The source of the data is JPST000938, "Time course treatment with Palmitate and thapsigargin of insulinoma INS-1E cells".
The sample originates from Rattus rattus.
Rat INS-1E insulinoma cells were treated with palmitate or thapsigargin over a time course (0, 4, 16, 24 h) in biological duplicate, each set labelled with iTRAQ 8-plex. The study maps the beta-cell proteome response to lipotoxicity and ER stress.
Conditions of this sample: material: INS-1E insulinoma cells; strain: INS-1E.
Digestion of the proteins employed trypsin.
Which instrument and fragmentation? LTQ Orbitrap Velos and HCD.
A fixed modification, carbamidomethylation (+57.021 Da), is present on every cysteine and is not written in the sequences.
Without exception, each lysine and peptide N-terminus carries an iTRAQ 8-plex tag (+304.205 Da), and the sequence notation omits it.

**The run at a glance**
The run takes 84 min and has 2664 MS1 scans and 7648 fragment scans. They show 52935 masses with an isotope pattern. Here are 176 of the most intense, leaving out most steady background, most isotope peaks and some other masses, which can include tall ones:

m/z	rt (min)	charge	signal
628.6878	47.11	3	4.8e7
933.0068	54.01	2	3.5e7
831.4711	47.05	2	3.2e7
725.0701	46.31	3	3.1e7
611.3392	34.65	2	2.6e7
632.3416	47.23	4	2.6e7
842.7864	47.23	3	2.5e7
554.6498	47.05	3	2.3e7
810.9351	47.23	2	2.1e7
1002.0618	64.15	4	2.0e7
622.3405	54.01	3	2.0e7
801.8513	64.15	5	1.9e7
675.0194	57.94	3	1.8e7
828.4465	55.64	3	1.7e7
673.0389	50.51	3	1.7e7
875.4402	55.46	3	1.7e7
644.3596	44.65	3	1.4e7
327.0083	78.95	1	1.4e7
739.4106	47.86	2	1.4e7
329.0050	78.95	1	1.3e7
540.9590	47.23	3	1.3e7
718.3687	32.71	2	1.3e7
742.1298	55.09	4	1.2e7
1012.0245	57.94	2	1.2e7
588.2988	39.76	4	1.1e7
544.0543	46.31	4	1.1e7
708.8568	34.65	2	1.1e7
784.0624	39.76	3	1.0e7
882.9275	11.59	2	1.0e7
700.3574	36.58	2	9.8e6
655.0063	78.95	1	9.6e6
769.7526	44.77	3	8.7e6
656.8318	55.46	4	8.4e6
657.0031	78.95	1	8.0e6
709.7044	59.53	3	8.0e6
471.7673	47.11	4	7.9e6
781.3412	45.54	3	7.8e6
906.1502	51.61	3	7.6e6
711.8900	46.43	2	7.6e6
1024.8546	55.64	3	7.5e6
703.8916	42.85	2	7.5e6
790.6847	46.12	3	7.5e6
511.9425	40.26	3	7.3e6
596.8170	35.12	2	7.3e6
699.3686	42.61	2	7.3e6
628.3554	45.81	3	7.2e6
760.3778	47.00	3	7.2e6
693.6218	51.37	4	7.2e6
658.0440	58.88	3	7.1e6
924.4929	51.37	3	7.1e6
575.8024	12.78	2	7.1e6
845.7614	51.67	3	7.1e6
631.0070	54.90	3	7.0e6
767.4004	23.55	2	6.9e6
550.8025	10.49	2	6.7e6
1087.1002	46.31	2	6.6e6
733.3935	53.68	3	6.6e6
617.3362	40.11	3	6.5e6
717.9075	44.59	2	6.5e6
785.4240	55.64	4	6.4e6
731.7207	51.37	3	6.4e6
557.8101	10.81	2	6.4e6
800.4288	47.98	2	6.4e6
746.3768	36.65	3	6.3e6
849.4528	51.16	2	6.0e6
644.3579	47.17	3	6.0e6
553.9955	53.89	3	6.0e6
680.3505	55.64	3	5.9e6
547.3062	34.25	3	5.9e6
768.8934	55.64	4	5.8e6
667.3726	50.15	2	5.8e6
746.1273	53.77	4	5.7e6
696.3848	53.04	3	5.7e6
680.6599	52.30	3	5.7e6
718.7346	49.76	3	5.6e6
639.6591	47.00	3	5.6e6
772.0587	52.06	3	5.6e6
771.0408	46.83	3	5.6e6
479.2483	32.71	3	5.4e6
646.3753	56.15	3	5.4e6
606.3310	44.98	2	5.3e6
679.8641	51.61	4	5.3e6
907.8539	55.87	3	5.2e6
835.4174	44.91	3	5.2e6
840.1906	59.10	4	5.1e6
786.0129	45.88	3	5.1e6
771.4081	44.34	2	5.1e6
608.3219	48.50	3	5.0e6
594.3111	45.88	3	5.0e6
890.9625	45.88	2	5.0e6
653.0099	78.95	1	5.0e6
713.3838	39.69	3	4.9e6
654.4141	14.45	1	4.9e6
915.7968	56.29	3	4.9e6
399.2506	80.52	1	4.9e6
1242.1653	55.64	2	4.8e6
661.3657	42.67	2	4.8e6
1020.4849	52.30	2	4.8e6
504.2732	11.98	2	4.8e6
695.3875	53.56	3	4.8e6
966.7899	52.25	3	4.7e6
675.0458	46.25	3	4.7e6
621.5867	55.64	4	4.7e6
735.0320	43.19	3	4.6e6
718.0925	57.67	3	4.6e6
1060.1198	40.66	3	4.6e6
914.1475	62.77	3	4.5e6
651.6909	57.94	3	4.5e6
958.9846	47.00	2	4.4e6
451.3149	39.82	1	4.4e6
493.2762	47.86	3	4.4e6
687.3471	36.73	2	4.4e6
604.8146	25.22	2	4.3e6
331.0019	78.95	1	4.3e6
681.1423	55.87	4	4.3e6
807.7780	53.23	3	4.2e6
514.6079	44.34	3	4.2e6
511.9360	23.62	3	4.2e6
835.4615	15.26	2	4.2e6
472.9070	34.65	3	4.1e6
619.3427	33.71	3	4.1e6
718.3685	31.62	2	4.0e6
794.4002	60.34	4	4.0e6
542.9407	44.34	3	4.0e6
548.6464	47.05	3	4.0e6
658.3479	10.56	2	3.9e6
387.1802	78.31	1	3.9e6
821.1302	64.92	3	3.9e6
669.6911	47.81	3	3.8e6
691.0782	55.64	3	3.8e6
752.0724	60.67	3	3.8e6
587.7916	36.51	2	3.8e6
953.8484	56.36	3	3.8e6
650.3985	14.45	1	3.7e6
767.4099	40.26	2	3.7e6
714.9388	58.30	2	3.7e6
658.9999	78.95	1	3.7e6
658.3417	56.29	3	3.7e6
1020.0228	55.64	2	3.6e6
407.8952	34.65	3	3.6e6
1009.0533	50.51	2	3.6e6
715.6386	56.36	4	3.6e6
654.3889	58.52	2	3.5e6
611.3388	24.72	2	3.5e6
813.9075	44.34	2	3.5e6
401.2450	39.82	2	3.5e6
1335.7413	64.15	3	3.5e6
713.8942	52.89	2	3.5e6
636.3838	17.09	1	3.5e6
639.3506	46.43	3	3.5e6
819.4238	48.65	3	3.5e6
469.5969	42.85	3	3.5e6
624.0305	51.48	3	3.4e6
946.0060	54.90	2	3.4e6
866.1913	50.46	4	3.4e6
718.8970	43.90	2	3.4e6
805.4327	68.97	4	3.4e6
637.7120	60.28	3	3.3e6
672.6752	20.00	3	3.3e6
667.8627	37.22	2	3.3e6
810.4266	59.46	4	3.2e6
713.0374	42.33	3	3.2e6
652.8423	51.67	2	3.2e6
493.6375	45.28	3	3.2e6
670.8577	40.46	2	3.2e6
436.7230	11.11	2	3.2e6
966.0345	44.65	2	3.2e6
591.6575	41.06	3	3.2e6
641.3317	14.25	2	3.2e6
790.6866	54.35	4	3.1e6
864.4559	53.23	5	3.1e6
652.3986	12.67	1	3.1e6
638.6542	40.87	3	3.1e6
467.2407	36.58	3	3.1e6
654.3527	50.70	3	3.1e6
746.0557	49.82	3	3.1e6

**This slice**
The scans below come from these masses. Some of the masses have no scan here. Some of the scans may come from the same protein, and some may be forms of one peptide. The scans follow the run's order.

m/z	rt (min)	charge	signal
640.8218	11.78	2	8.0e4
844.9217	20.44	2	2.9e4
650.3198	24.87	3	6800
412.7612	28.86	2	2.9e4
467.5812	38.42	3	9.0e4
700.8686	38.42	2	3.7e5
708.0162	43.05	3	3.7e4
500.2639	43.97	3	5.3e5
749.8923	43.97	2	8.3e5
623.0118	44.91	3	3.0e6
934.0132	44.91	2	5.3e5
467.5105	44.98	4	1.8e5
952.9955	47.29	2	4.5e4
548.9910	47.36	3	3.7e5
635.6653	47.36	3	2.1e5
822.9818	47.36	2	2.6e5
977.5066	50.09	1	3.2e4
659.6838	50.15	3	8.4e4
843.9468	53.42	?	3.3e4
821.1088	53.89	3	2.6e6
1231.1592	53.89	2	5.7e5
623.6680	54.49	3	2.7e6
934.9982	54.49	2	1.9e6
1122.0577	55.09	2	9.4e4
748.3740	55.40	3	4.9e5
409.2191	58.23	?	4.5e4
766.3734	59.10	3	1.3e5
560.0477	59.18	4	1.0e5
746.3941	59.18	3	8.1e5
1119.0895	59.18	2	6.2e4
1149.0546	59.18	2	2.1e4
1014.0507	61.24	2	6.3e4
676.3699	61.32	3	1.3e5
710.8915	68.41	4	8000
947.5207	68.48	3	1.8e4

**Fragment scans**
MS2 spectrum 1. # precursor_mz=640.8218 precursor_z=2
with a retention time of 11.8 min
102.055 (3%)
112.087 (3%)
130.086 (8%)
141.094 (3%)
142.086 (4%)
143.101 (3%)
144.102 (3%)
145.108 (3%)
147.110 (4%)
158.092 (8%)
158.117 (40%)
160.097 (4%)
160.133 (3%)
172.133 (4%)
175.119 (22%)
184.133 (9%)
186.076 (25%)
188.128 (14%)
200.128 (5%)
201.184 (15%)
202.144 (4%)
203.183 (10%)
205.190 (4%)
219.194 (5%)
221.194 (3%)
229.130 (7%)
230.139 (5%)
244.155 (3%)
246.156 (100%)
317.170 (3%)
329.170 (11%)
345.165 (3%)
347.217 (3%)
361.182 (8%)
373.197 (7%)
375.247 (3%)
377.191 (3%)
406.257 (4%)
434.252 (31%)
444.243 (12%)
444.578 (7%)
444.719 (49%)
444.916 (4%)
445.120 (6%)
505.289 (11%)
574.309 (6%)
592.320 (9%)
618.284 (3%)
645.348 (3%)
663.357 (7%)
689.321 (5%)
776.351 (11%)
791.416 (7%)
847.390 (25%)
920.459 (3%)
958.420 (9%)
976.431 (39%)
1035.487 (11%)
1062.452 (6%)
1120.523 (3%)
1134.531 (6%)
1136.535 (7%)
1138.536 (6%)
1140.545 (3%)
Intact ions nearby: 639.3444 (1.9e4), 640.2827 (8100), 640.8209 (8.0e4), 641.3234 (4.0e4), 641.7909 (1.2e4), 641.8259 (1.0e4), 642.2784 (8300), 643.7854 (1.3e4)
Labelled peaks:
ion	m/z
y1 +R	175.119
y2 +A	246.156
y3 +D	361.182
y5 +QE	618.284
y6 +A	689.321
y6^2	345.165
y7 +S	776.351
y8 +A	847.390
b1 +E	434.252
b2 +A	505.289
b3 +S	592.320
b4 +A	663.357
b5 +Q	791.416
b6 +E	920.459
b7 +D	1035.487
y1-NH3	158.092
y2-NH3	229.130
b3-H2O	574.309
b4-H2O	645.348
a1	406.257
imm E	102.055
imm R-NH3	112.087
Potential peptides:
- EASAQEDAR - secure, 99%

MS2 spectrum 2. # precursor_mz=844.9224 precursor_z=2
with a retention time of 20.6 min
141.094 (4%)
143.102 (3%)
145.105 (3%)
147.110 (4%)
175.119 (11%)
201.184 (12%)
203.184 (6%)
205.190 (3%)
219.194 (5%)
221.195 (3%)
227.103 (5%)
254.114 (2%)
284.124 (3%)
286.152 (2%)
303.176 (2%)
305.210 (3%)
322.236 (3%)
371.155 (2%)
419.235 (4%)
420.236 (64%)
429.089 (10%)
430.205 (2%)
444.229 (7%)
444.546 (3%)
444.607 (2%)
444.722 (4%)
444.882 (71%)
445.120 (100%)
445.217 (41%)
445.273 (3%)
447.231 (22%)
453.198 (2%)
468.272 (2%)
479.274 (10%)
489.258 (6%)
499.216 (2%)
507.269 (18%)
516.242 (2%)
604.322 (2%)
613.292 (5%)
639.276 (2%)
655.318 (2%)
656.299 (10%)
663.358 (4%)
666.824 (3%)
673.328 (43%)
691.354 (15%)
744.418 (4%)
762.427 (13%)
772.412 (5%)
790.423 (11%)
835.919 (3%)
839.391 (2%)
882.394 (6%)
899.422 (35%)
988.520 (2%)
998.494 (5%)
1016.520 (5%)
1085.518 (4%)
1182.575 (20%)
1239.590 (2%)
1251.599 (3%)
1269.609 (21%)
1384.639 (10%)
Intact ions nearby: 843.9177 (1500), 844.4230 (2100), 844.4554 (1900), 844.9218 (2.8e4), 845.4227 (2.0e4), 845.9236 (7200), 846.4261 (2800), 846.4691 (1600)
Labelled peaks:
ion	m/z
y1 +R	175.119
y2 +Q	303.176
y4 +GS	447.231
y6 +PE	673.328
y8 +PE	899.422
y9 +V	998.494
y10 +S	1085.518
y11 +P	1182.575
y12 +S	1269.609
b1 +D	420.236
b2 +S	507.269
b3 +P	604.322
b4 +S	691.354
b5 +V	790.423
b7 +PE	1016.520
y2-NH3	286.152
y4-NH3	430.205
y6-H2O	655.318
y6-NH3	656.299
y8-NH3	882.394
y12-H2O	1251.599
b2-H2O	489.258
b5-H2O	772.412
a2	479.274
a4	663.358
a5	762.427
a7	988.520
precursor-H2O^2	835.919
int PE	227.103
int PEG	284.124
int PEGS	371.155
int PEPE	453.198
int PEGSQ	499.216
cleaved tag	305.210
Potential peptides:
- DSPSVPEPEGSQR - secure, 99%

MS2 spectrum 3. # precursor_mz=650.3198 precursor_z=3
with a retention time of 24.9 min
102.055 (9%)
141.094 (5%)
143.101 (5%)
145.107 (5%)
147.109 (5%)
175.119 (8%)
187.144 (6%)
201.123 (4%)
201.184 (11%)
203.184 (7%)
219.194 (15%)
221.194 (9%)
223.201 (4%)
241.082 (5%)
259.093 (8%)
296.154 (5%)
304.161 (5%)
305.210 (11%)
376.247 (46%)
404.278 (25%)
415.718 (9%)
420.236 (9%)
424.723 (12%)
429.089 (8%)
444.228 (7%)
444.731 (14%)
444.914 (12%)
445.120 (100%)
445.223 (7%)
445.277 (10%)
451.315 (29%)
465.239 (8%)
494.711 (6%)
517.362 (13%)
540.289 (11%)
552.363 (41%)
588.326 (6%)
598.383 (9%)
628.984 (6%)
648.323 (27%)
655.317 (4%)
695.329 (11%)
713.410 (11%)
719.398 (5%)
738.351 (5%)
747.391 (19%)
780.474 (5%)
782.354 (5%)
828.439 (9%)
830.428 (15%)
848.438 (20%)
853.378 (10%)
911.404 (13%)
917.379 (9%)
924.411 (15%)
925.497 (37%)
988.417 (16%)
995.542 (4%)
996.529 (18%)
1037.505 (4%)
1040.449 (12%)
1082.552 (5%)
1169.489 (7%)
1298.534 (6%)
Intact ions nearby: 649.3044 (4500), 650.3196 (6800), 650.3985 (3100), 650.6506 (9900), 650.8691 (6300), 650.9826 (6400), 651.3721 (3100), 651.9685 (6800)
Labelled peaks:
ion	m/z
y1 +R	175.119
y2 +E	304.161
y4 +HV	540.289
y5 +D	655.317
y7 +DM(ox)	917.379
y8 +A	988.417
y8^2	494.711
b1 +D	420.236
b4 +NGG	648.323
b5 +V	747.391
b6 +T	848.438
y6-CH4SO	738.351
y7-CH4SO	853.378
y8-CH4SO	924.411
y9-CH4SO	1037.505
b6-H2O	830.428
a5	719.398
precursor-CH4SO^3	628.984
imm E	102.055
cleaved tag	305.210
Potential peptides:
- DNGGVTIADM(ox)DHVER - probable, 90%

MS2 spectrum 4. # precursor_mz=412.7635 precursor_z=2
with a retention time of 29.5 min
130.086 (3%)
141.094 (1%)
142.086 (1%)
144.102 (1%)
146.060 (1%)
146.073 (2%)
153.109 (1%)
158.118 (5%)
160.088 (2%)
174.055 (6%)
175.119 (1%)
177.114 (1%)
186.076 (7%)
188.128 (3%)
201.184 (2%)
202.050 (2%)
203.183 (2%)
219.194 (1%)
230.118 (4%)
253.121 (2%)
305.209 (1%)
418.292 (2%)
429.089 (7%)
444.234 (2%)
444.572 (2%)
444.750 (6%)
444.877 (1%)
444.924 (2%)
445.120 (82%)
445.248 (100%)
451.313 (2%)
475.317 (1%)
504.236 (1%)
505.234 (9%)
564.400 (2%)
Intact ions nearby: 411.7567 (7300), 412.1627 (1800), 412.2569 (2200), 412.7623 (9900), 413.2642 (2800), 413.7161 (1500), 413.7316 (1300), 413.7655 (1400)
Labelled peaks: no assignments
Potential peptides: no reliable match

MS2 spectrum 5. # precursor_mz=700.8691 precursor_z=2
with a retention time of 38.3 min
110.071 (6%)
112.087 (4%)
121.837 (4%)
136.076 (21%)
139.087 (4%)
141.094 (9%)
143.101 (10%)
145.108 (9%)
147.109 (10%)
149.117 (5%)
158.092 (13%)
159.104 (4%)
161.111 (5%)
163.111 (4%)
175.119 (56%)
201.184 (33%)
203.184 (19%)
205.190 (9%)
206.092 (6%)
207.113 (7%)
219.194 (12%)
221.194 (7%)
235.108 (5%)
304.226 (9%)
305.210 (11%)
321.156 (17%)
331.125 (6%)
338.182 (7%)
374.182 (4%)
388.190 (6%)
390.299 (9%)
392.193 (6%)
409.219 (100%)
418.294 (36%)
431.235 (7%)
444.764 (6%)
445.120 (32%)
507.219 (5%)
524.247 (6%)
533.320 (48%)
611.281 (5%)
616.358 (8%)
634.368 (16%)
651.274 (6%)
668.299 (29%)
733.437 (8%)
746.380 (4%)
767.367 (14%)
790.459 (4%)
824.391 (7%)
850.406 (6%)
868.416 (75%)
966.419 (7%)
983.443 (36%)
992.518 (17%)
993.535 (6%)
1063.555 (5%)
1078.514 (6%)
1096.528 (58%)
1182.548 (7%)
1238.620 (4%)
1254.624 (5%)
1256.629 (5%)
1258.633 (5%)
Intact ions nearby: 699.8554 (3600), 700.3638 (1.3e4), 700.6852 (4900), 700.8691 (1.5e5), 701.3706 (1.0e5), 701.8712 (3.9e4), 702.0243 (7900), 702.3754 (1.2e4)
Labelled peaks:
ion	m/z
y1 +R	175.119
y2 +Y	338.182
y3 +A	409.219
y4 +D	524.247
y5 +S	611.281
y6 +G	668.299
y7 +V	767.367
y8 +T	868.416
y9 +D	983.443
b1 +L	418.294
b2 +D	533.320
b3 +T	634.368
b4 +V	733.437
b5 +G	790.459
b7 +SD	992.518
b8 +A	1063.555
y1-NH3	158.092
y2-NH3	321.156
y3-NH3	392.193
y4-NH3	507.219
y6-NH3	651.274
y8-H2O	850.406
y9-NH3	966.419
b3-H2O	616.358
a1	390.299
int AY-CO	207.113
int AY	235.108
int GSDA	331.125
imm R-NH3	112.087
imm Y	136.076
cleaved tag	305.210
b7 isotope	993.535
Potential peptides:
- LDTVGSDAYR - secure, 99%

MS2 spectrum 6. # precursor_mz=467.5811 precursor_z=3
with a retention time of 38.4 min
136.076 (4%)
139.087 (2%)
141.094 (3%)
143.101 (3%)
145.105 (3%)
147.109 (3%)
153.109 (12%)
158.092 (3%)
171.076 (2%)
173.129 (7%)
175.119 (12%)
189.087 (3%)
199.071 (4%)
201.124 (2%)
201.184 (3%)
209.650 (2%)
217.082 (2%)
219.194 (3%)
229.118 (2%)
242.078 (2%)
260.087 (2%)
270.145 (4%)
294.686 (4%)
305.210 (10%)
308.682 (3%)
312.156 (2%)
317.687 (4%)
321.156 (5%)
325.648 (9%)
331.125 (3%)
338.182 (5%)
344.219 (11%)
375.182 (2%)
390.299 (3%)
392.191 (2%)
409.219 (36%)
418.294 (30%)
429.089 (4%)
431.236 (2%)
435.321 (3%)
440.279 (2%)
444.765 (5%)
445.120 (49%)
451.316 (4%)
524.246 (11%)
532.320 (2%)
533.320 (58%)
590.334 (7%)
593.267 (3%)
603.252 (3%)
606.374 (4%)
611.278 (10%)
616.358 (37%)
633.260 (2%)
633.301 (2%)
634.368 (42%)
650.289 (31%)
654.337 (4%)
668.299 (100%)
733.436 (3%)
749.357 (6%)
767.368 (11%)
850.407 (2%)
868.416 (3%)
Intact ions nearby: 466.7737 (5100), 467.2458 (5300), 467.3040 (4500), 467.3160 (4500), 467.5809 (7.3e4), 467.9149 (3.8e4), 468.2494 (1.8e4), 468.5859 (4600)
The same neutral mass as scan 5, at another charge and at about the same time. The peaks in common include scan 5's y1, y2, y3, y4, y5, y6, y7 and y8.
Labelled peaks:
ion	m/z
y1 +R	175.119
y2 +Y	338.182
y3 +A	409.219
y4 +D	524.246
y5 +S	611.278
y6 +G	668.299
y7 +V	767.368
y8 +T	868.416
b1 +L	418.294
b2 +D	533.320
b3 +T	634.368
b4 +V	733.436
y1-NH3	158.092
y2-NH3	321.156
y3-NH3	392.191
y5-H2O	593.267
y6-H2O	650.289
y6-H2O^2	325.648
y7-H2O	749.357
y7-H2O^2	375.182
y8-H2O	850.407
b3-H2O	616.358
a1	390.299
a3	606.374
int TV-CO	173.129
int DT-CO	189.087
int DT-H2O	199.071
int TV	201.124
int DT	217.082
int GSD-H2O	242.078
int GSD	260.087
int GSDA	331.125
imm Y	136.076
cleaved tag	305.210
Potential peptides:
- LDTVGSDAYR - secure, 99%

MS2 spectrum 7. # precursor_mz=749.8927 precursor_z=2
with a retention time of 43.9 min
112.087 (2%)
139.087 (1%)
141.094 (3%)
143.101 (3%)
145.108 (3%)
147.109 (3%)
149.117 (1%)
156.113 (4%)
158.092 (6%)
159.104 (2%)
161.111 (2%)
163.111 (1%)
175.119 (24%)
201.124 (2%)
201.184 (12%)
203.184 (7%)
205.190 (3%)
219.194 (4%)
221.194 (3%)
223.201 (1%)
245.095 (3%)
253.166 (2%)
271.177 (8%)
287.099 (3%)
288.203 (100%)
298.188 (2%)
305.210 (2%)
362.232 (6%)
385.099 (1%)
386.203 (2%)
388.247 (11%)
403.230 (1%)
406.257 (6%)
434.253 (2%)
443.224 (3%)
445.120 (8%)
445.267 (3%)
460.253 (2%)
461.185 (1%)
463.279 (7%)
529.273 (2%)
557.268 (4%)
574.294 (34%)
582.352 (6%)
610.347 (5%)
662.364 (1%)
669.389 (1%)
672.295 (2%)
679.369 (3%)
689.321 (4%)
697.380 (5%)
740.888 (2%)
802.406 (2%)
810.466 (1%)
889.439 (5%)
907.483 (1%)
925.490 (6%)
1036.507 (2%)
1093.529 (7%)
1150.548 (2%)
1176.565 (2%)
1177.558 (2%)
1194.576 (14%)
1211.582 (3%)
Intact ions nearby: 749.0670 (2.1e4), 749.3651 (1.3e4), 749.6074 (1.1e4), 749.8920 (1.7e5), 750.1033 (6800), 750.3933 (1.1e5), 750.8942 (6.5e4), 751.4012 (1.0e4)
Labelled peaks:
ion	m/z
y1 +R	175.119
y2 +L	288.203
y3 +D	403.230
y4 +G	460.253
y5 +N	574.294
y6 +D	689.321
y7 +L	802.406
y8 +S	889.439
y9 +F	1036.507
y10 +G	1093.529
b1 +T	406.257
b2 +G	463.279
b3 +F	610.347
b4 +S	697.380
b5 +L	810.466
b6 +D	925.490
b9 +NGD	1211.582
y1-NH3	158.092
y2-NH3	271.177
y3-NH3	386.203
y4-NH3	443.224
y5-NH3	557.268
y6-NH3	672.295
b2-H2O	445.267
b4-H2O	679.369
b6-H2O	907.483
a3	582.352
a4	669.389
precursor-H2O^2	740.888
int SL	201.124
int DNG	287.099
imm R-NH3	112.087
cleaved tag	305.210
Potential peptides:
- TGFSLDNGDLR - secure, 99%

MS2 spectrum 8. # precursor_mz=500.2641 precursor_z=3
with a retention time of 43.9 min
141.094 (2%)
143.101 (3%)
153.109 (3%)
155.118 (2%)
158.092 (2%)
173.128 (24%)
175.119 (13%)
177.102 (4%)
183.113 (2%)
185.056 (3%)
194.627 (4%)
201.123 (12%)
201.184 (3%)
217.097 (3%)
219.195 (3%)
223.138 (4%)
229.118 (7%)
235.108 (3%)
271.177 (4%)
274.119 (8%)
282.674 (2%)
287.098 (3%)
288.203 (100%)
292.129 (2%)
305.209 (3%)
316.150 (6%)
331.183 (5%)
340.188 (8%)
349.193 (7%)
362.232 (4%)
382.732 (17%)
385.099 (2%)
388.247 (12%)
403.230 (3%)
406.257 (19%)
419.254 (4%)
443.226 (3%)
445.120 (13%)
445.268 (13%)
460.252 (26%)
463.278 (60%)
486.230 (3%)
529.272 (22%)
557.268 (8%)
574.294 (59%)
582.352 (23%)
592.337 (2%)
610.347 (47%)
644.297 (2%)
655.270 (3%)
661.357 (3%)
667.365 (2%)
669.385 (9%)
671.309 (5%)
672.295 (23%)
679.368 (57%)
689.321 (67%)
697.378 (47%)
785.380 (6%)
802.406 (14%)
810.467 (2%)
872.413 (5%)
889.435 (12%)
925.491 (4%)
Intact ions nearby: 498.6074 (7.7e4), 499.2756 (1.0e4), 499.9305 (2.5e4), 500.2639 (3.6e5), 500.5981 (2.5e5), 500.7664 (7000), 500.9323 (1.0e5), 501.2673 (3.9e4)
The same neutral mass as scan 7, at another charge and at about the same time. Shared peaks include scan 7's y1, y2, y3, y4, y5, y6, y7 and y8.
Labelled peaks:
ion	m/z
y1 +R	175.119
y2 +L	288.203
y3 +D	403.230
y4 +G	460.252
y5 +N	574.294
y6 +D	689.321
y7 +L	802.406
y8 +S	889.435
b1 +T	406.257
b2 +G	463.278
b3 +F	610.347
b4 +S	697.378
b5 +L	810.467
b6 +D	925.491
y1-NH3	158.092
y2-NH3	271.177
y4-NH3	443.226
y5-NH3	557.268
y6-H2O	671.309
y6-NH3	672.295
y7-NH3	785.380
y8-NH3	872.413
b2-H2O	445.268
b3-H2O	592.337
b4-H2O	679.368
a3	582.352
a4	669.385
int SL-CO	173.128
int SL-H2O	183.113
int SL	201.123
int FS-H2O	217.097
int LD	229.118
int FS	235.108
int GFS-H2O	274.119
int DNG	287.098
int GFS	292.129
int SLD	316.150
cleaved tag	305.209
Potential peptides:
- TGFSLDNGDLR - secure, 99%

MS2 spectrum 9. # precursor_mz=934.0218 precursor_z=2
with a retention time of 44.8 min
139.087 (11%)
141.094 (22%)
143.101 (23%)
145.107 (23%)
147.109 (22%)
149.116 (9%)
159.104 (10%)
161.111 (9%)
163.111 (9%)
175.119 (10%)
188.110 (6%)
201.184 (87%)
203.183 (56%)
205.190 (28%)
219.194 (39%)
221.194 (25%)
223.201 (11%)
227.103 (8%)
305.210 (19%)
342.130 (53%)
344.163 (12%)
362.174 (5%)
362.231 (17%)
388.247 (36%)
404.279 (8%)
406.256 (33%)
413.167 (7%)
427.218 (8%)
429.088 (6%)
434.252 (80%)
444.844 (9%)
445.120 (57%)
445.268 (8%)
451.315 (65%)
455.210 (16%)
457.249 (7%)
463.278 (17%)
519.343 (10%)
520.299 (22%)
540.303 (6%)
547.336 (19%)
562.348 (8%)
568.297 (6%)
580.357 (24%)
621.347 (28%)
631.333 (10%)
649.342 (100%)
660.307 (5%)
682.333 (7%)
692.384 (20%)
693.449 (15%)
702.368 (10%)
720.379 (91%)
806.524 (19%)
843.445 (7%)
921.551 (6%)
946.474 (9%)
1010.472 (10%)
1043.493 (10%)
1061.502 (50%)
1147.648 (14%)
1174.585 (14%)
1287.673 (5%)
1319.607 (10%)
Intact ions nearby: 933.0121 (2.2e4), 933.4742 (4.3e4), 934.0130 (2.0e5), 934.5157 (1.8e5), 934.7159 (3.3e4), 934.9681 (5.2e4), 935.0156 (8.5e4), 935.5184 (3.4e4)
Labelled peaks:
ion	m/z
y1 +K	451.315
y2 +E	580.357
y3 +L	693.449
y4 +L	806.524
y5 +D	921.551
y7 +PE	1147.648
b1 +T	406.256
b2 +G	463.278
b3 +G	520.299
b4 +E	649.342
b5 +A	720.379
b7 +PE	946.474
b8 +D	1061.502
b9 +L	1174.585
b10 +L	1287.673
y2-H2O	562.348
b2-H2O	445.268
b4-H2O	631.333
b5-H2O	702.368
b8-H2O	1043.493
a4	621.347
a5	692.384
int PED	342.130
int APED	413.167
int PEDL	455.210
int PEDLL	568.297
cleaved tag	305.210
Potential peptides:
- TGGEAPEDLLEK - probable, 90%

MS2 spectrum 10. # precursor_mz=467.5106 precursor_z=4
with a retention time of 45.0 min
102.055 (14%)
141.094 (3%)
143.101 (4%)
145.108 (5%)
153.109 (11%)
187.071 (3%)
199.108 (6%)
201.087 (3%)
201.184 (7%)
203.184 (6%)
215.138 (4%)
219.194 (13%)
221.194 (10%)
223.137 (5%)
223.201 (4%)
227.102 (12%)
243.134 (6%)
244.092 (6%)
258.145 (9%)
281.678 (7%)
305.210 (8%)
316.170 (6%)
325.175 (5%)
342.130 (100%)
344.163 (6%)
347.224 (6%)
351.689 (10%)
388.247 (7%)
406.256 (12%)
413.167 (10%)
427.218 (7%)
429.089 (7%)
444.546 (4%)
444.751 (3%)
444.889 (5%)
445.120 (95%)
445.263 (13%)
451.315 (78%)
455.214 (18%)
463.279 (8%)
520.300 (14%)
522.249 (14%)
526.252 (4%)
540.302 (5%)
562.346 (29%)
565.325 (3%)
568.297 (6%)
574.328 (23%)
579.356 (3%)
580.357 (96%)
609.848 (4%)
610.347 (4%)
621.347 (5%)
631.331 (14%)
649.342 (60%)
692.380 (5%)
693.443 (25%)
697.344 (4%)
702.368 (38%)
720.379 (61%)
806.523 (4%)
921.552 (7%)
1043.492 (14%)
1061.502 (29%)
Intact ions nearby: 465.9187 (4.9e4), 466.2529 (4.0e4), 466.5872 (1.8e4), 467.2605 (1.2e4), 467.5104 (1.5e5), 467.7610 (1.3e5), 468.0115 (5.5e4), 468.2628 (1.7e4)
The same neutral mass as scan 9, in a different charge state and at about the same time. Shared peaks include scan 9's b4, b5, b8, y1, y2, y3, y4 and y5.
Labelled peaks:
ion	m/z
y1 +K	451.315
y2 +E	580.357
y3 +L	693.443
y3^2	347.224
y4 +L	806.523
y5 +D	921.552
y7^2 +PE	574.328
y8^2 +A	609.848
b1 +T	406.256
b2 +G	463.279
b3 +G	520.300
b4 +E	649.342
b5 +A	720.379
b8 +PED	1061.502
y2-H2O	562.346
y2-H2O^2	281.678
y7-H2O^2	565.325
b4-H2O	631.331
b5-H2O	702.368
b8-H2O	1043.492
a4	621.347
a5	692.380
int GE	187.071
int PE-CO	199.108
int EA	201.087
int LE-CO	215.138
int PE	227.102
int LE	243.134
int GGE	244.092
int PED	342.130
int APED	413.167
int PEDL	455.214
int PEDLL	568.297
int PEDLLE	697.344
imm E	102.055
cleaved tag	305.210
y8^2 isotope	610.347
Potential peptides:
- TGGEAPEDLLEK - secure, 99%

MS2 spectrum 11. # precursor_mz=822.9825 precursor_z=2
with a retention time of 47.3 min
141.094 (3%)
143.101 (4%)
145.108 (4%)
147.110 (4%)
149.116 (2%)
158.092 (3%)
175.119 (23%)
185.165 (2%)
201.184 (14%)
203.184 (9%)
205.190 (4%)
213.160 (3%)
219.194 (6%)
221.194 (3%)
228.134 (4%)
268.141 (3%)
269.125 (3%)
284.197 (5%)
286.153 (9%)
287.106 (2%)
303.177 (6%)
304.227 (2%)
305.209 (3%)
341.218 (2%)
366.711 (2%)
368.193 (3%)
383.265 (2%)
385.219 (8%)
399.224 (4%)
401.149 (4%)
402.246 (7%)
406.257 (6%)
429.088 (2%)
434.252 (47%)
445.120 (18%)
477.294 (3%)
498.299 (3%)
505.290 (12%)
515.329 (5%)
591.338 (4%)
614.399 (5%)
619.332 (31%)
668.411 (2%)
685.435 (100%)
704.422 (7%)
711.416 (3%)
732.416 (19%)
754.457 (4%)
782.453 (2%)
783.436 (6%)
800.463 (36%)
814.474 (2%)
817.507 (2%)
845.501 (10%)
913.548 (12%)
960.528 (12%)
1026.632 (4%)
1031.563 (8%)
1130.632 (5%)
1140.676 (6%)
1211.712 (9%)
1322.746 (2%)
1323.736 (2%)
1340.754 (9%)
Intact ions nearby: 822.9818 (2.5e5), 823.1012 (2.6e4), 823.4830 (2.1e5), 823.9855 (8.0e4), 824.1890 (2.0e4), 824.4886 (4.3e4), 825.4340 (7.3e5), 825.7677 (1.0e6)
Labelled peaks:
ion	m/z
y1 +R	175.119
y2 +Q	303.177
y3 +V	402.246
y4 +I	515.329
y5 +V	614.399
y6 +A	685.435
y7 +N(deam)	800.463
y8 +L	913.548
y9 +L	1026.632
y10 +N	1140.676
y11 +A	1211.712
b1 +E	434.252
b2 +A	505.290
b3 +N	619.332
b4 +L	732.416
b5 +L	845.501
b6 +N(deam)	960.528
b7 +A	1031.563
b8 +V	1130.632
y1-NH3	158.092
y2-NH3	286.153
y3-NH3	385.219
y4-NH3	498.299
y6-NH3	668.411
y7-NH3	783.436
a1	406.257
a2	477.294
a3	591.338
a4	704.422
a5	817.507
precursor-NH3^2	814.474
int VI-CO	185.165
int VI	213.160
int NL	228.134
int AVI	284.197
int NLL	341.218
int AVIV	383.265
int LN(deam)AV	399.224
cleaved tag	305.209
Potential peptides:
- EANLLN(deam)AVIVQR - secure, 99%

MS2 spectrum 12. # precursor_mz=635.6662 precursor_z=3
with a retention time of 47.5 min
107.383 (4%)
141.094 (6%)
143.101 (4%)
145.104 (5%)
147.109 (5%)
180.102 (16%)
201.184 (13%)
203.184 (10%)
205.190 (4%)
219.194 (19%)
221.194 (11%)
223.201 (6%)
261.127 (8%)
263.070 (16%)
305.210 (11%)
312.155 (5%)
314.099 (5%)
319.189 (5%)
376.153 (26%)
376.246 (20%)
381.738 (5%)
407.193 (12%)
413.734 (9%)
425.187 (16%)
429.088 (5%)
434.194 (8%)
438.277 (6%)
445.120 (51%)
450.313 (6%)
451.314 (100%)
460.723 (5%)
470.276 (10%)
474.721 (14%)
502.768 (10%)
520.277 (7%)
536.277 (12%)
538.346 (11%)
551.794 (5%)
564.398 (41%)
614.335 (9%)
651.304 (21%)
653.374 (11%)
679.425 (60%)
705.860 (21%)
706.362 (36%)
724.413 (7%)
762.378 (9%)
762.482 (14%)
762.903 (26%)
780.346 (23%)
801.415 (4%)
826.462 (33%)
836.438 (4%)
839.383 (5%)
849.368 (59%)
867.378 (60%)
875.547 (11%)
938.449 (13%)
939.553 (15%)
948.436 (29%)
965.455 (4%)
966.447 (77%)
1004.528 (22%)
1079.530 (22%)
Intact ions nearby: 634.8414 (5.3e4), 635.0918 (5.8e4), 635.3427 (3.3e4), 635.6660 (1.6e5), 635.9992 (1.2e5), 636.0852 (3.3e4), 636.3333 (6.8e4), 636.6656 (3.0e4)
Labelled peaks:
ion	m/z
y1 +K	451.314
y2 +L	564.398
y3 +D	679.425
y4 +M(ox)	826.462
y4^2	413.734
y5 +L	939.553
y5^2	470.276
b1 +A	376.246
b2 +C	536.277
b3 +D	651.304
b4 +E	780.346
b5 +S	867.378
b6 +V	966.447
b7 +L	1079.530
y4-CH4SO^2	381.738
y5-CH4SO	875.547
y5-CH4SO^2	438.277
b5-H2O	849.368
b6-H2O	948.436
a5	839.383
a6	938.449
precursor-CH4SO^3	614.335
int LM(ox)	261.127
int M(ox)D	263.070
int LM(ox)D	376.153
cleaved tag	305.210
Potential peptides:
- ACDESVLM(ox)DLK - secure, 99%

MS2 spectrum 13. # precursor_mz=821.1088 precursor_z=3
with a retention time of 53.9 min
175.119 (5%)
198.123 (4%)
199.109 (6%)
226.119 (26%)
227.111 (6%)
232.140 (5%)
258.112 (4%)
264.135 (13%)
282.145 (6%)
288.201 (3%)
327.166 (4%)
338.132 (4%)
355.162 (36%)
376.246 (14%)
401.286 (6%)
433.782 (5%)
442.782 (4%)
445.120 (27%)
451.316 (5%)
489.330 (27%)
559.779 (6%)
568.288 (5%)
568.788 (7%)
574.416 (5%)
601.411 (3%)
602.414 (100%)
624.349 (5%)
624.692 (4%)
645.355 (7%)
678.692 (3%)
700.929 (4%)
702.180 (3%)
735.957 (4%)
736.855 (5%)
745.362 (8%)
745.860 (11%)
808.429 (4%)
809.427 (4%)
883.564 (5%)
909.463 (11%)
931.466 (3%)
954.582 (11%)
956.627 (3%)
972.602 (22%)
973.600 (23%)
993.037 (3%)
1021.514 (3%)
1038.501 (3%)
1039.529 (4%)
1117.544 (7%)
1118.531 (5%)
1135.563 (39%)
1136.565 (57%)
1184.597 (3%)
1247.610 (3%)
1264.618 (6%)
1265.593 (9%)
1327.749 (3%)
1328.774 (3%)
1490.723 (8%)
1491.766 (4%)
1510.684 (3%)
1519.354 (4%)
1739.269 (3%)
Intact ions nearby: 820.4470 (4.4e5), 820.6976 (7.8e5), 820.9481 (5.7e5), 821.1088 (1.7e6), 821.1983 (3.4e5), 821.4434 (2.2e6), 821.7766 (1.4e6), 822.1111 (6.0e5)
Labelled peaks:
ion	m/z
y1 +R	175.119
y2 +I	288.201
y3 +I	401.286
y5 +ED	645.355
y6 +Y	808.429
y7 +T	909.463
y8 +E	1038.501
y9 +P	1135.563
y9^2	568.288
y10 +E	1264.618
y12^2 +PQ	745.362
b1 +A	376.246
b2 +L	489.330
b3 +I	602.414
b7	972.602
y9-H2O	1117.544
y9-NH3	1118.531
y9-NH3^2	559.779
y10-NH3	1247.610
y12-NH3^2	736.855
b6-H2O	883.564
b7-H2O	954.582
a3	574.416
int PQ-CO	198.123
int PT	199.109
int PQ	226.119
int QE	258.112
int PQE	355.162
y9^2 isotope	568.788
y12^2 isotope	745.860
b7 isotope	973.600
Potential peptides:
- ALIPTTAPQEPETYEDIIR - secure, 99%

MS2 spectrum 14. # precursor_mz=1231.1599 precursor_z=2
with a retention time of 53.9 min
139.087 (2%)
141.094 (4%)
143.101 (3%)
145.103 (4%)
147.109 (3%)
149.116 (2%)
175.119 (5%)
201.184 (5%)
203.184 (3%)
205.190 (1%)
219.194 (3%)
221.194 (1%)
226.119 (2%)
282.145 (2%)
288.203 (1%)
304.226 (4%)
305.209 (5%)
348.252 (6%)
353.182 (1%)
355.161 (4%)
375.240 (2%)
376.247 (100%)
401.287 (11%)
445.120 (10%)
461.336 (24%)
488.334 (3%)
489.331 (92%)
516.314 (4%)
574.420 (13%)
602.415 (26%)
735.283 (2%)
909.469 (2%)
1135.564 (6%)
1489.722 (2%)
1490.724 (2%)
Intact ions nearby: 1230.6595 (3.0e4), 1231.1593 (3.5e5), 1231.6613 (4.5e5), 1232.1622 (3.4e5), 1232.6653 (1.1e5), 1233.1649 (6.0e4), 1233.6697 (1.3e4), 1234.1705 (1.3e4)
The same neutral mass as scan 13, in a different charge state and at about the same time. The peaks in common include that scan's b1, b2, b3, y1, y2, y3, y7 and y9.
Labelled peaks:
ion	m/z
y1 +R	175.119
y2 +I	288.203
y3 +I	401.287
y4 +D	516.314
y7 +TYE	909.469
y9 +PE	1135.564
y12 +PQE	1489.722
b1 +A	376.247
b2 +L	489.331
b3 +I	602.415
a1	348.252
a2	461.336
a3	574.420
int PQ	226.119
int PQE	355.161
int PETYED	735.283
cleaved tag	305.209
y12 isotope	1490.724
Potential peptides:
- ALIPTTAPQEPETYEDIIR - secure, 99%

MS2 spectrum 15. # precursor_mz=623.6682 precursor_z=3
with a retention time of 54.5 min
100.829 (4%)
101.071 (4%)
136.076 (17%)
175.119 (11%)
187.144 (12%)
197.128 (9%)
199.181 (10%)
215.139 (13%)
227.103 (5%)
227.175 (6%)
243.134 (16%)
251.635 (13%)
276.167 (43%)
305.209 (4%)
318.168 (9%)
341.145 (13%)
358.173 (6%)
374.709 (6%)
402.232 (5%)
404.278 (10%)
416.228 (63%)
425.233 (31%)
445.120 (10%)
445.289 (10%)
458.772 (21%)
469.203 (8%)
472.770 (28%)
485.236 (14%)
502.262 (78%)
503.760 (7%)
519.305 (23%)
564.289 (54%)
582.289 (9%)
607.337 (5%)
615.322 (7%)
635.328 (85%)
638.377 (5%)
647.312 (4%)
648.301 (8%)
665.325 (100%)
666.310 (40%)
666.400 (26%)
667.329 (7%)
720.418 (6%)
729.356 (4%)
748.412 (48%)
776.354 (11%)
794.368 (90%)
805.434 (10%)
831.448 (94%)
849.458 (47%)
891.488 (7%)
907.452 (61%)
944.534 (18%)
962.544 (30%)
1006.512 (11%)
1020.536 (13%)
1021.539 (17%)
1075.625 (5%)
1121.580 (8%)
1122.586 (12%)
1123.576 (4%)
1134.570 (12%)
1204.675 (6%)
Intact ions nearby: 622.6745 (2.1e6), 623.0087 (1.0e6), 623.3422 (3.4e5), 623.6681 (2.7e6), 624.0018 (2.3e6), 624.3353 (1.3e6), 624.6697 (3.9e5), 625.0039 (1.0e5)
Labelled peaks:
ion	m/z
y1 +R	175.119
y2 +T	276.167
y4 +PE	502.262
y4^2	251.635
y5 +Y	665.325
y6 +E	794.368
y7 +L	907.452
y8 +L	1020.536
y9 +T	1121.580
b3 +GSD	564.289
b4 +A	635.328
b5 +L	748.412
b6 +T	849.458
b7 +L	962.544
b8 +L	1075.625
b9 +E	1204.675
y4-NH3	485.236
y5-H2O	647.312
y5-NH3	648.301
y6-H2O	776.354
b6-H2O	831.448
b7-H2O	944.534
a4	607.337
a5	720.418
int LT-CO	187.144
int LT-H2O	197.128
int LL-CO	199.181
int LT	215.139
int PE	227.103
int LL	227.175
int LE	243.134
imm Y	136.076
cleaved tag	305.209
Potential peptides:
- GSDALTLLEYPETR - secure, 99%

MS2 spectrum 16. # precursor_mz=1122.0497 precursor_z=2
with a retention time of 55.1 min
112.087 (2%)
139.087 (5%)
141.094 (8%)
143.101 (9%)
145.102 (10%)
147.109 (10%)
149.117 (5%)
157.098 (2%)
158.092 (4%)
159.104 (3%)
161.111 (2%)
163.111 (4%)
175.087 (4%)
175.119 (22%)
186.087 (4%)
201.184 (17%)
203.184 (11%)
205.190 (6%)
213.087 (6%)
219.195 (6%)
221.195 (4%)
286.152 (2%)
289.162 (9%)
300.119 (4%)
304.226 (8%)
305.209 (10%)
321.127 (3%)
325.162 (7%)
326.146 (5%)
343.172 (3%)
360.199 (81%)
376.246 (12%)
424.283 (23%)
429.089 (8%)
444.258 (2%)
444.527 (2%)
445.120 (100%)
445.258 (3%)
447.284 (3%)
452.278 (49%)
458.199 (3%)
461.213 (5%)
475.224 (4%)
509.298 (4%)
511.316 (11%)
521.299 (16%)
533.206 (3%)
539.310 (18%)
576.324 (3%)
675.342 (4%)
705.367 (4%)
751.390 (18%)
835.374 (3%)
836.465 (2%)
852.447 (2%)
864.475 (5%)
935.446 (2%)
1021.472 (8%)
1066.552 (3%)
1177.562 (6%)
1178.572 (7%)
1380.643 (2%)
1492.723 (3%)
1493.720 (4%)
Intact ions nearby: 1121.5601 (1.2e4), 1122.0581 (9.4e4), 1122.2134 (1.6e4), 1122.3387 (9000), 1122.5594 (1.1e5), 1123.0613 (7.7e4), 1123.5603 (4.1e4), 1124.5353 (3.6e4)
Labelled peaks:
ion	m/z
y1 +R	175.119
y3 +GQ	360.199
y4 +D	475.224
y6 +TV	675.342
y7 +C	835.374
y9 +SV	1021.472
y11 +GV	1177.562
y13 +LW(ox)	1492.723
b1 +F	452.278
b2 +S	539.310
b4 +PD	751.390
b5 +L	864.475
b6 +W(ox)	1066.552
y1-NH3	158.092
y2-NH3	286.152
y3-NH3	343.172
y4-NH3	458.199
b2-H2O	521.299
a1	424.283
a2	511.316
int GV	157.098
int GQ	186.087
int PD	213.087
int SPD	300.119
imm R-NH3	112.087
cleaved tag	305.209
y11 isotope	1178.572
y13 isotope	1493.720
Potential peptides:
- FSPDLW(ox)GVSVCTVDGQR - probable, 90%

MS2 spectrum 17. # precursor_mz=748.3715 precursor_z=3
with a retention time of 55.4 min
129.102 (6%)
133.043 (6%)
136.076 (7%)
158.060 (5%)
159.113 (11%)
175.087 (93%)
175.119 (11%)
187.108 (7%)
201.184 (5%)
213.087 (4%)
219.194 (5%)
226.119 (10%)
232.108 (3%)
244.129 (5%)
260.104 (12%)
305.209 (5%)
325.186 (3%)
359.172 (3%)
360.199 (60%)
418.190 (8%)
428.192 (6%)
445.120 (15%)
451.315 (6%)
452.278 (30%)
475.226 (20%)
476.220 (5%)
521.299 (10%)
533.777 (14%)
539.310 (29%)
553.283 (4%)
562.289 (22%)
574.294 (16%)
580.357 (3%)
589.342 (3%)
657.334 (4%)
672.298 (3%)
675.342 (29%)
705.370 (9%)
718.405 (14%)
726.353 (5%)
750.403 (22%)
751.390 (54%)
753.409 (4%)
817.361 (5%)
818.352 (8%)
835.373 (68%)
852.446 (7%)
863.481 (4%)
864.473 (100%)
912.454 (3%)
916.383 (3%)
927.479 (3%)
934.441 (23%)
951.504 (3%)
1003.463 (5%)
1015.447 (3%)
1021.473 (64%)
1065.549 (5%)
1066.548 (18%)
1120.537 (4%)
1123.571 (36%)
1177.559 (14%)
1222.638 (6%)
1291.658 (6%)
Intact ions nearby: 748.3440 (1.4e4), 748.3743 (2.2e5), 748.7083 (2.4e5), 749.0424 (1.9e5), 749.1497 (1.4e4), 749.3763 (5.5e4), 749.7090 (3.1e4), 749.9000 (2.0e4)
The same neutral mass as scan 16, at another charge and at about the same time. Shared peaks include scan 16's b6, y1, y3, y4, y6, y7, y9 and y11.
Labelled peaks:
ion	m/z
y1 +R	175.119
y3 +GQ	360.199
y4 +D	475.226
y5 +V	574.294
y6 +T	675.342
y7 +C	835.373
y7^2	418.190
y8 +V	934.441
y9 +S	1021.473
y10 +V	1120.537
y11 +G	1177.559
b1 +F	452.278
b2 +S	539.310
b4 +PD	751.390
b5 +L	864.473
b6 +W(ox)	1066.548
b7 +G	1123.571
b8 +V	1222.638
y6-H2O	657.334
y7-H2O	817.361
y7-NH3	818.352
y9-H2O	1003.463
b2-H2O	521.299
b9-H2O	1291.658
int VS-CO	159.113
int VS	187.108
int PD	213.087
int GVS-H2O	226.119
int W(ox)G-CO	232.108
int GVS	244.129
int W(ox)G	260.104
int W(ox)GV	359.172
imm C(cam)	133.043
cleaved tag	305.209
Potential peptides:
- FSPDLW(ox)GVSVCTVDGQR - probable, 90%

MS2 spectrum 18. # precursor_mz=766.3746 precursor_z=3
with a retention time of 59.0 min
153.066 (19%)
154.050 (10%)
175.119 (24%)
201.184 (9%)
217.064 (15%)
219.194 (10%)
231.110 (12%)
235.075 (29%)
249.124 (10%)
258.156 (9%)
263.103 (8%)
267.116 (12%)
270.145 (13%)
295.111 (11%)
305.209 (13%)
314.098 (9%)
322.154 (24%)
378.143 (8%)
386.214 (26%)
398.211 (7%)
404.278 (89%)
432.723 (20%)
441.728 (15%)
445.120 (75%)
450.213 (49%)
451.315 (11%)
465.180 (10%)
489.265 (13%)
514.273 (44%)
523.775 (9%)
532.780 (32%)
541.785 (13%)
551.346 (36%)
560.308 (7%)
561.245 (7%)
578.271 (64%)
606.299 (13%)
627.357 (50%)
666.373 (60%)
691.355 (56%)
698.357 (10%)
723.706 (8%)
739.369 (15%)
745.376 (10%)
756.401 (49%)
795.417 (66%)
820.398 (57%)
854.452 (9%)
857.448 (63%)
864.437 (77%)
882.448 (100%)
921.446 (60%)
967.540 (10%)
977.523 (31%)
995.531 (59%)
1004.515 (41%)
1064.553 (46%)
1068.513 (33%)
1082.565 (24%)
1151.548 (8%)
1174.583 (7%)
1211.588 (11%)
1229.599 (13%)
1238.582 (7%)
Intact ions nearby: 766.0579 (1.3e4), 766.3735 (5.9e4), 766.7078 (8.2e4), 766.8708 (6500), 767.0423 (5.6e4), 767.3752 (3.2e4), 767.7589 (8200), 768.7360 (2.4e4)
Labelled peaks:
ion	m/z
y1 +R	175.119
y2 +M(ox)	322.154
y3 +Q	450.213
y4 +Q	578.271
y5 +L	691.355
y6 +E	820.398
y7 +T	921.446
y8 +F	1068.513
b1 +V	404.278
b2 +F	551.346
b3 +D	666.373
b4 +E	795.417
b5 +S	882.448
b6 +L	995.531
b7 +S	1082.565
b8 +M(ox)	1229.599
y2-CH4SO	258.156
y2-NH3^2	153.066
y3-CH4SO	386.214
y4-CH4SO	514.273
y4-NH3	561.245
y5-CH4SO	627.357
y6-CH4SO	756.401
y7-CH4SO	857.448
y8-CH4SO	1004.515
y9-CH4SO	1151.548
y10-CH4SO	1238.582
b5-H2O	864.437
b6-H2O	977.523
b7-H2O	1064.553
b8-H2O	1211.588
a5	854.452
a6	967.540
int SM(ox)-H2O	217.064
int FT-H2O	231.110
int SM(ox)	235.075
int FT	249.124
int FD	263.103
int M(ox)F-CO	267.116
int M(ox)F	295.111
cleaved tag	305.209
Potential peptides:
- VFDESLSM(ox)FTELQQM(ox)R - secure, 99%

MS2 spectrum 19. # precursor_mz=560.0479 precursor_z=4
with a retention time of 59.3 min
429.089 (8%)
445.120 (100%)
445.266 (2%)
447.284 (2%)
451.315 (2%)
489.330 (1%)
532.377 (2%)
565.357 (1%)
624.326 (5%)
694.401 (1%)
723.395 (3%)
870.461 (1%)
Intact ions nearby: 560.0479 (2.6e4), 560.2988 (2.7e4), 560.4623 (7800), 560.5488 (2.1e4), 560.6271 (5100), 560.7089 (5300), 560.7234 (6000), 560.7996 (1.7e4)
Labelled peaks:
ion	m/z
y1 +K	451.315
y2 +N	565.357
y3 +E	694.401
b3 +GFD	624.326
b4 +V	723.395
b5 +F	870.461
Potential peptides:
- GFDVFNALDLM(ox)ENK - probable, 90%

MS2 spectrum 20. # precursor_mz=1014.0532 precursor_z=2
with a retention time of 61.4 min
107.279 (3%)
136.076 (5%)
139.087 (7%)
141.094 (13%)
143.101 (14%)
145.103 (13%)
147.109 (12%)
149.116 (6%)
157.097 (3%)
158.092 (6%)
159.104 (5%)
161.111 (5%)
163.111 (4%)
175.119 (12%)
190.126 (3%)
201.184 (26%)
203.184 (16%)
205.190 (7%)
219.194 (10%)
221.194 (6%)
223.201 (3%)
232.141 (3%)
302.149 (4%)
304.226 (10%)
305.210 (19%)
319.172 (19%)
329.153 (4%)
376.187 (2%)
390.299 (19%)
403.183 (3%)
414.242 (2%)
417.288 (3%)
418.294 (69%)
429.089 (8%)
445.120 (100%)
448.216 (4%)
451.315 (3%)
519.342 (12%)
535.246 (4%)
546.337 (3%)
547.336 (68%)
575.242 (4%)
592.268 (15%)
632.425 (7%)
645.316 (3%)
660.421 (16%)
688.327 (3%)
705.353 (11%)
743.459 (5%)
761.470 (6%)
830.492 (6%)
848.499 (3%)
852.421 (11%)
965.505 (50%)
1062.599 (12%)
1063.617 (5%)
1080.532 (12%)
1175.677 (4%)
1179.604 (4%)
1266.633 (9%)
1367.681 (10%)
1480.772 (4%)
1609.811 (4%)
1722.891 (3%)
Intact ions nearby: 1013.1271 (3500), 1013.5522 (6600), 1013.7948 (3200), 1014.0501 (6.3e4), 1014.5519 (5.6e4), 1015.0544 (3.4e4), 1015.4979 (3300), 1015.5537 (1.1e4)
Labelled peaks:
ion	m/z
y1 +R	175.119
y2 +G	232.141
y3 +S	319.172
y4 +E	448.216
y5 +S	535.246
y6 +G	592.268
y7 +L	705.353
y8 +F	852.421
y9 +L	965.505
y10 +D	1080.532
y11 +V	1179.604
y12 +S	1266.633
y13 +T	1367.681
y14 +I	1480.772
y15 +E	1609.811
b1 +I	418.294
b2 +E	547.336
b3 +I	660.421
b4 +T	761.470
b5 +S	848.499
b7 +VD	1062.599
b8 +L	1175.677
y1-NH3	158.092
y3-NH3	302.149
y6-NH3	575.242
y7-NH3	688.327
b4-H2O	743.459
b5-H2O	830.492
a1	390.299
a2	519.342
a3	632.425
int DLF	376.187
int TSVD	403.183
cleaved tag	305.210
b7 isotope	1063.617
Potential peptides:
- IEITSVDLFLGSESGR - secure, 99%

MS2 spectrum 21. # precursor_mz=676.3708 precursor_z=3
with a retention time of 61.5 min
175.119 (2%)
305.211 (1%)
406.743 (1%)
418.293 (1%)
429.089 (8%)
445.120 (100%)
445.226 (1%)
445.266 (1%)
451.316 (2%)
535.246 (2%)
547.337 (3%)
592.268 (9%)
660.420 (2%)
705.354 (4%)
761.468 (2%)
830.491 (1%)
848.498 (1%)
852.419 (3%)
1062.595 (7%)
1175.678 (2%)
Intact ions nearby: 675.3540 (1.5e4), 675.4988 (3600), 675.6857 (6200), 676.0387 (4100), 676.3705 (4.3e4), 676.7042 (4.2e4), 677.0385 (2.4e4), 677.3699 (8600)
The same neutral mass as scan 20, in a different charge state and at about the same time. Shared peaks include that scan's b5, b7, b8, y1, y5, y6, y7 and y8.
Labelled peaks:
ion	m/z
y1 +R	175.119
y5	535.246
y6 +G	592.268
y7 +L	705.354
y8 +F	852.419
b1 +I	418.293
b2 +E	547.337
b3 +I	660.420
b4 +T	761.468
b5 +S	848.498
b7 +VD	1062.595
b8 +L	1175.678
b5-H2O	830.491
cleaved tag	305.211
Potential peptides:
- IEITSVDLFLGSESGR - secure, 99%

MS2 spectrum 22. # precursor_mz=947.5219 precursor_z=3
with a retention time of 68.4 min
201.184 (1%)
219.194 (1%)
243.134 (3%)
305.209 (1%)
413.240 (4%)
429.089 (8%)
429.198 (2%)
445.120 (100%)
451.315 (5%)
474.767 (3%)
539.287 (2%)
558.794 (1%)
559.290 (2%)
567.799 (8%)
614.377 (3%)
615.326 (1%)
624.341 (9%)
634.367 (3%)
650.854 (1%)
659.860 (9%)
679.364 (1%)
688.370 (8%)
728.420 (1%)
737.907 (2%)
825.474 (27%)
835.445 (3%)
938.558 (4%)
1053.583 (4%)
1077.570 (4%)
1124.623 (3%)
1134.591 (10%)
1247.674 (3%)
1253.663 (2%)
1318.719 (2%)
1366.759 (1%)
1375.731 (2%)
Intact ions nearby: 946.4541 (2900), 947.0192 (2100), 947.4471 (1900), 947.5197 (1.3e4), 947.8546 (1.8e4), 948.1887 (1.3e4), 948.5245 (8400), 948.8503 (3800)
Labelled peaks:
ion	m/z
y1 +K	451.315
y2 +Y	614.377
y3 +N	728.420
y4 +P	825.474
y4^2	413.240
y5 +L	938.558
y6 +D	1053.583
y7 +A	1124.623
y8 +E	1253.663
y9 +L	1366.759
b3 +SLE	634.367
b5 +SN	835.445
b7 +LE	1077.570
b8 +G	1134.591
b9 +L	1247.674
b10 +A	1318.719
b11 +G	1375.731
int LEAD	429.198
cleaved tag	305.209
Potential peptides:
- SLESNLEGLAGVLEADLPNYK - secure, 99%

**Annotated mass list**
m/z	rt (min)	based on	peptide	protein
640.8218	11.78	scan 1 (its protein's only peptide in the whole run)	EASAQEDAR	Ermp1 (rests on one peptide)
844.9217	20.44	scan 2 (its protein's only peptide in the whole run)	DSPSVPEPEGSQR	Ncapd2 (rests on one peptide)
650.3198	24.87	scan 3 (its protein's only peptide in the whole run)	DNGGVTIADM(ox)DHVER	Uba7 (rests on one peptide)
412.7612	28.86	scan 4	unassigned	-
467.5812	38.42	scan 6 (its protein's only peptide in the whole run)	LDTVGSDAYR	Ptgfrn (rests on one peptide)
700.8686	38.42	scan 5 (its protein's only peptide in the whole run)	LDTVGSDAYR	Ptgfrn (rests on one peptide)
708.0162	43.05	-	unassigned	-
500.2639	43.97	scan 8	TGFSLDNGDLR	Nsfl1c
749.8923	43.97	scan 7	TGFSLDNGDLR	Nsfl1c
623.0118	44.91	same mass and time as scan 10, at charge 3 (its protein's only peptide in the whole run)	TGGEAPEDLLEK	Thop1 (rests on one peptide)
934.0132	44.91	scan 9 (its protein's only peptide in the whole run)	TGGEAPEDLLEK	Thop1 (rests on one peptide)
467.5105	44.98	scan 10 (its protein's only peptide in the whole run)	TGGEAPEDLLEK	Thop1 (rests on one peptide)
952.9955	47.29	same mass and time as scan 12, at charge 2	ACDESVLM(ox)DLK	Ddx41
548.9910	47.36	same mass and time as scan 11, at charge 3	EANLLN(deam)AVIVQR	Nsfl1c
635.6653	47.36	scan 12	ACDESVLM(ox)DLK	Ddx41
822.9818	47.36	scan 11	EANLLN(deam)AVIVQR	Nsfl1c
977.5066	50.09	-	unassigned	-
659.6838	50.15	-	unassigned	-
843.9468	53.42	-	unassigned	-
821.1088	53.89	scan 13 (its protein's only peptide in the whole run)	ALIPTTAPQEPETYEDIIR	Ddc (rests on one peptide)
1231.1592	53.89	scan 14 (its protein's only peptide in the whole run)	ALIPTTAPQEPETYEDIIR	Ddc (rests on one peptide)
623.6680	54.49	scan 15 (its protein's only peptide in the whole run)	GSDALTLLEYPETR	Cdk5rap3 (rests on one peptide)
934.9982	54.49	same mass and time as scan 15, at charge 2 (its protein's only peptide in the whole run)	GSDALTLLEYPETR	Cdk5rap3 (rests on one peptide)
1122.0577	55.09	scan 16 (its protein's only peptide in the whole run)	FSPDLW(ox)GVSVCTVDGQR	Gls (rests on one peptide)
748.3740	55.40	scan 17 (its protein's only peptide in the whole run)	FSPDLW(ox)GVSVCTVDGQR	Gls (rests on one peptide)
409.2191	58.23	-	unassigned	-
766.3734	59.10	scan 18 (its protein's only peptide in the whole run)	VFDESLSM(ox)FTELQQM(ox)R	Ppwd1 (rests on one peptide)
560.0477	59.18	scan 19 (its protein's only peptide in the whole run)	GFDVFNALDLM(ox)ENK	Nmt2 (rests on one peptide)
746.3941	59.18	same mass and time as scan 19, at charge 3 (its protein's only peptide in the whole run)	GFDVFNALDLM(ox)ENK	Nmt2 (rests on one peptide)
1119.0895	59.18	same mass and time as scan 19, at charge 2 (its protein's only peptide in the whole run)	GFDVFNALDLM(ox)ENK	Nmt2 (rests on one peptide)
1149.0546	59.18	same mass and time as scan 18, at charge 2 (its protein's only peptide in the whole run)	VFDESLSM(ox)FTELQQM(ox)R	Ppwd1 (rests on one peptide)
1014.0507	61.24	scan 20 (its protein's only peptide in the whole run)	IEITSVDLFLGSESGR	Trappc11 (rests on one peptide)
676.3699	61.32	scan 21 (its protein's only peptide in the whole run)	IEITSVDLFLGSESGR	Trappc11 (rests on one peptide)
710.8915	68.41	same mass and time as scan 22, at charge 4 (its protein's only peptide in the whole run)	SLESNLEGLAGVLEADLPNYK	Ncbp1 (rests on one peptide)
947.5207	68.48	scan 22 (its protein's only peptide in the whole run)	SLESNLEGLAGVLEADLPNYK	Ncbp1 (rests on one peptide)

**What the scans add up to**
- Scans 7, 8 and 11: 2 peptides of NSFL1 cofactor p47 (Nsfl1c, O35987, Rattus norvegicus). These scans cover residues 189-199 and 357-368 of its 370 residues.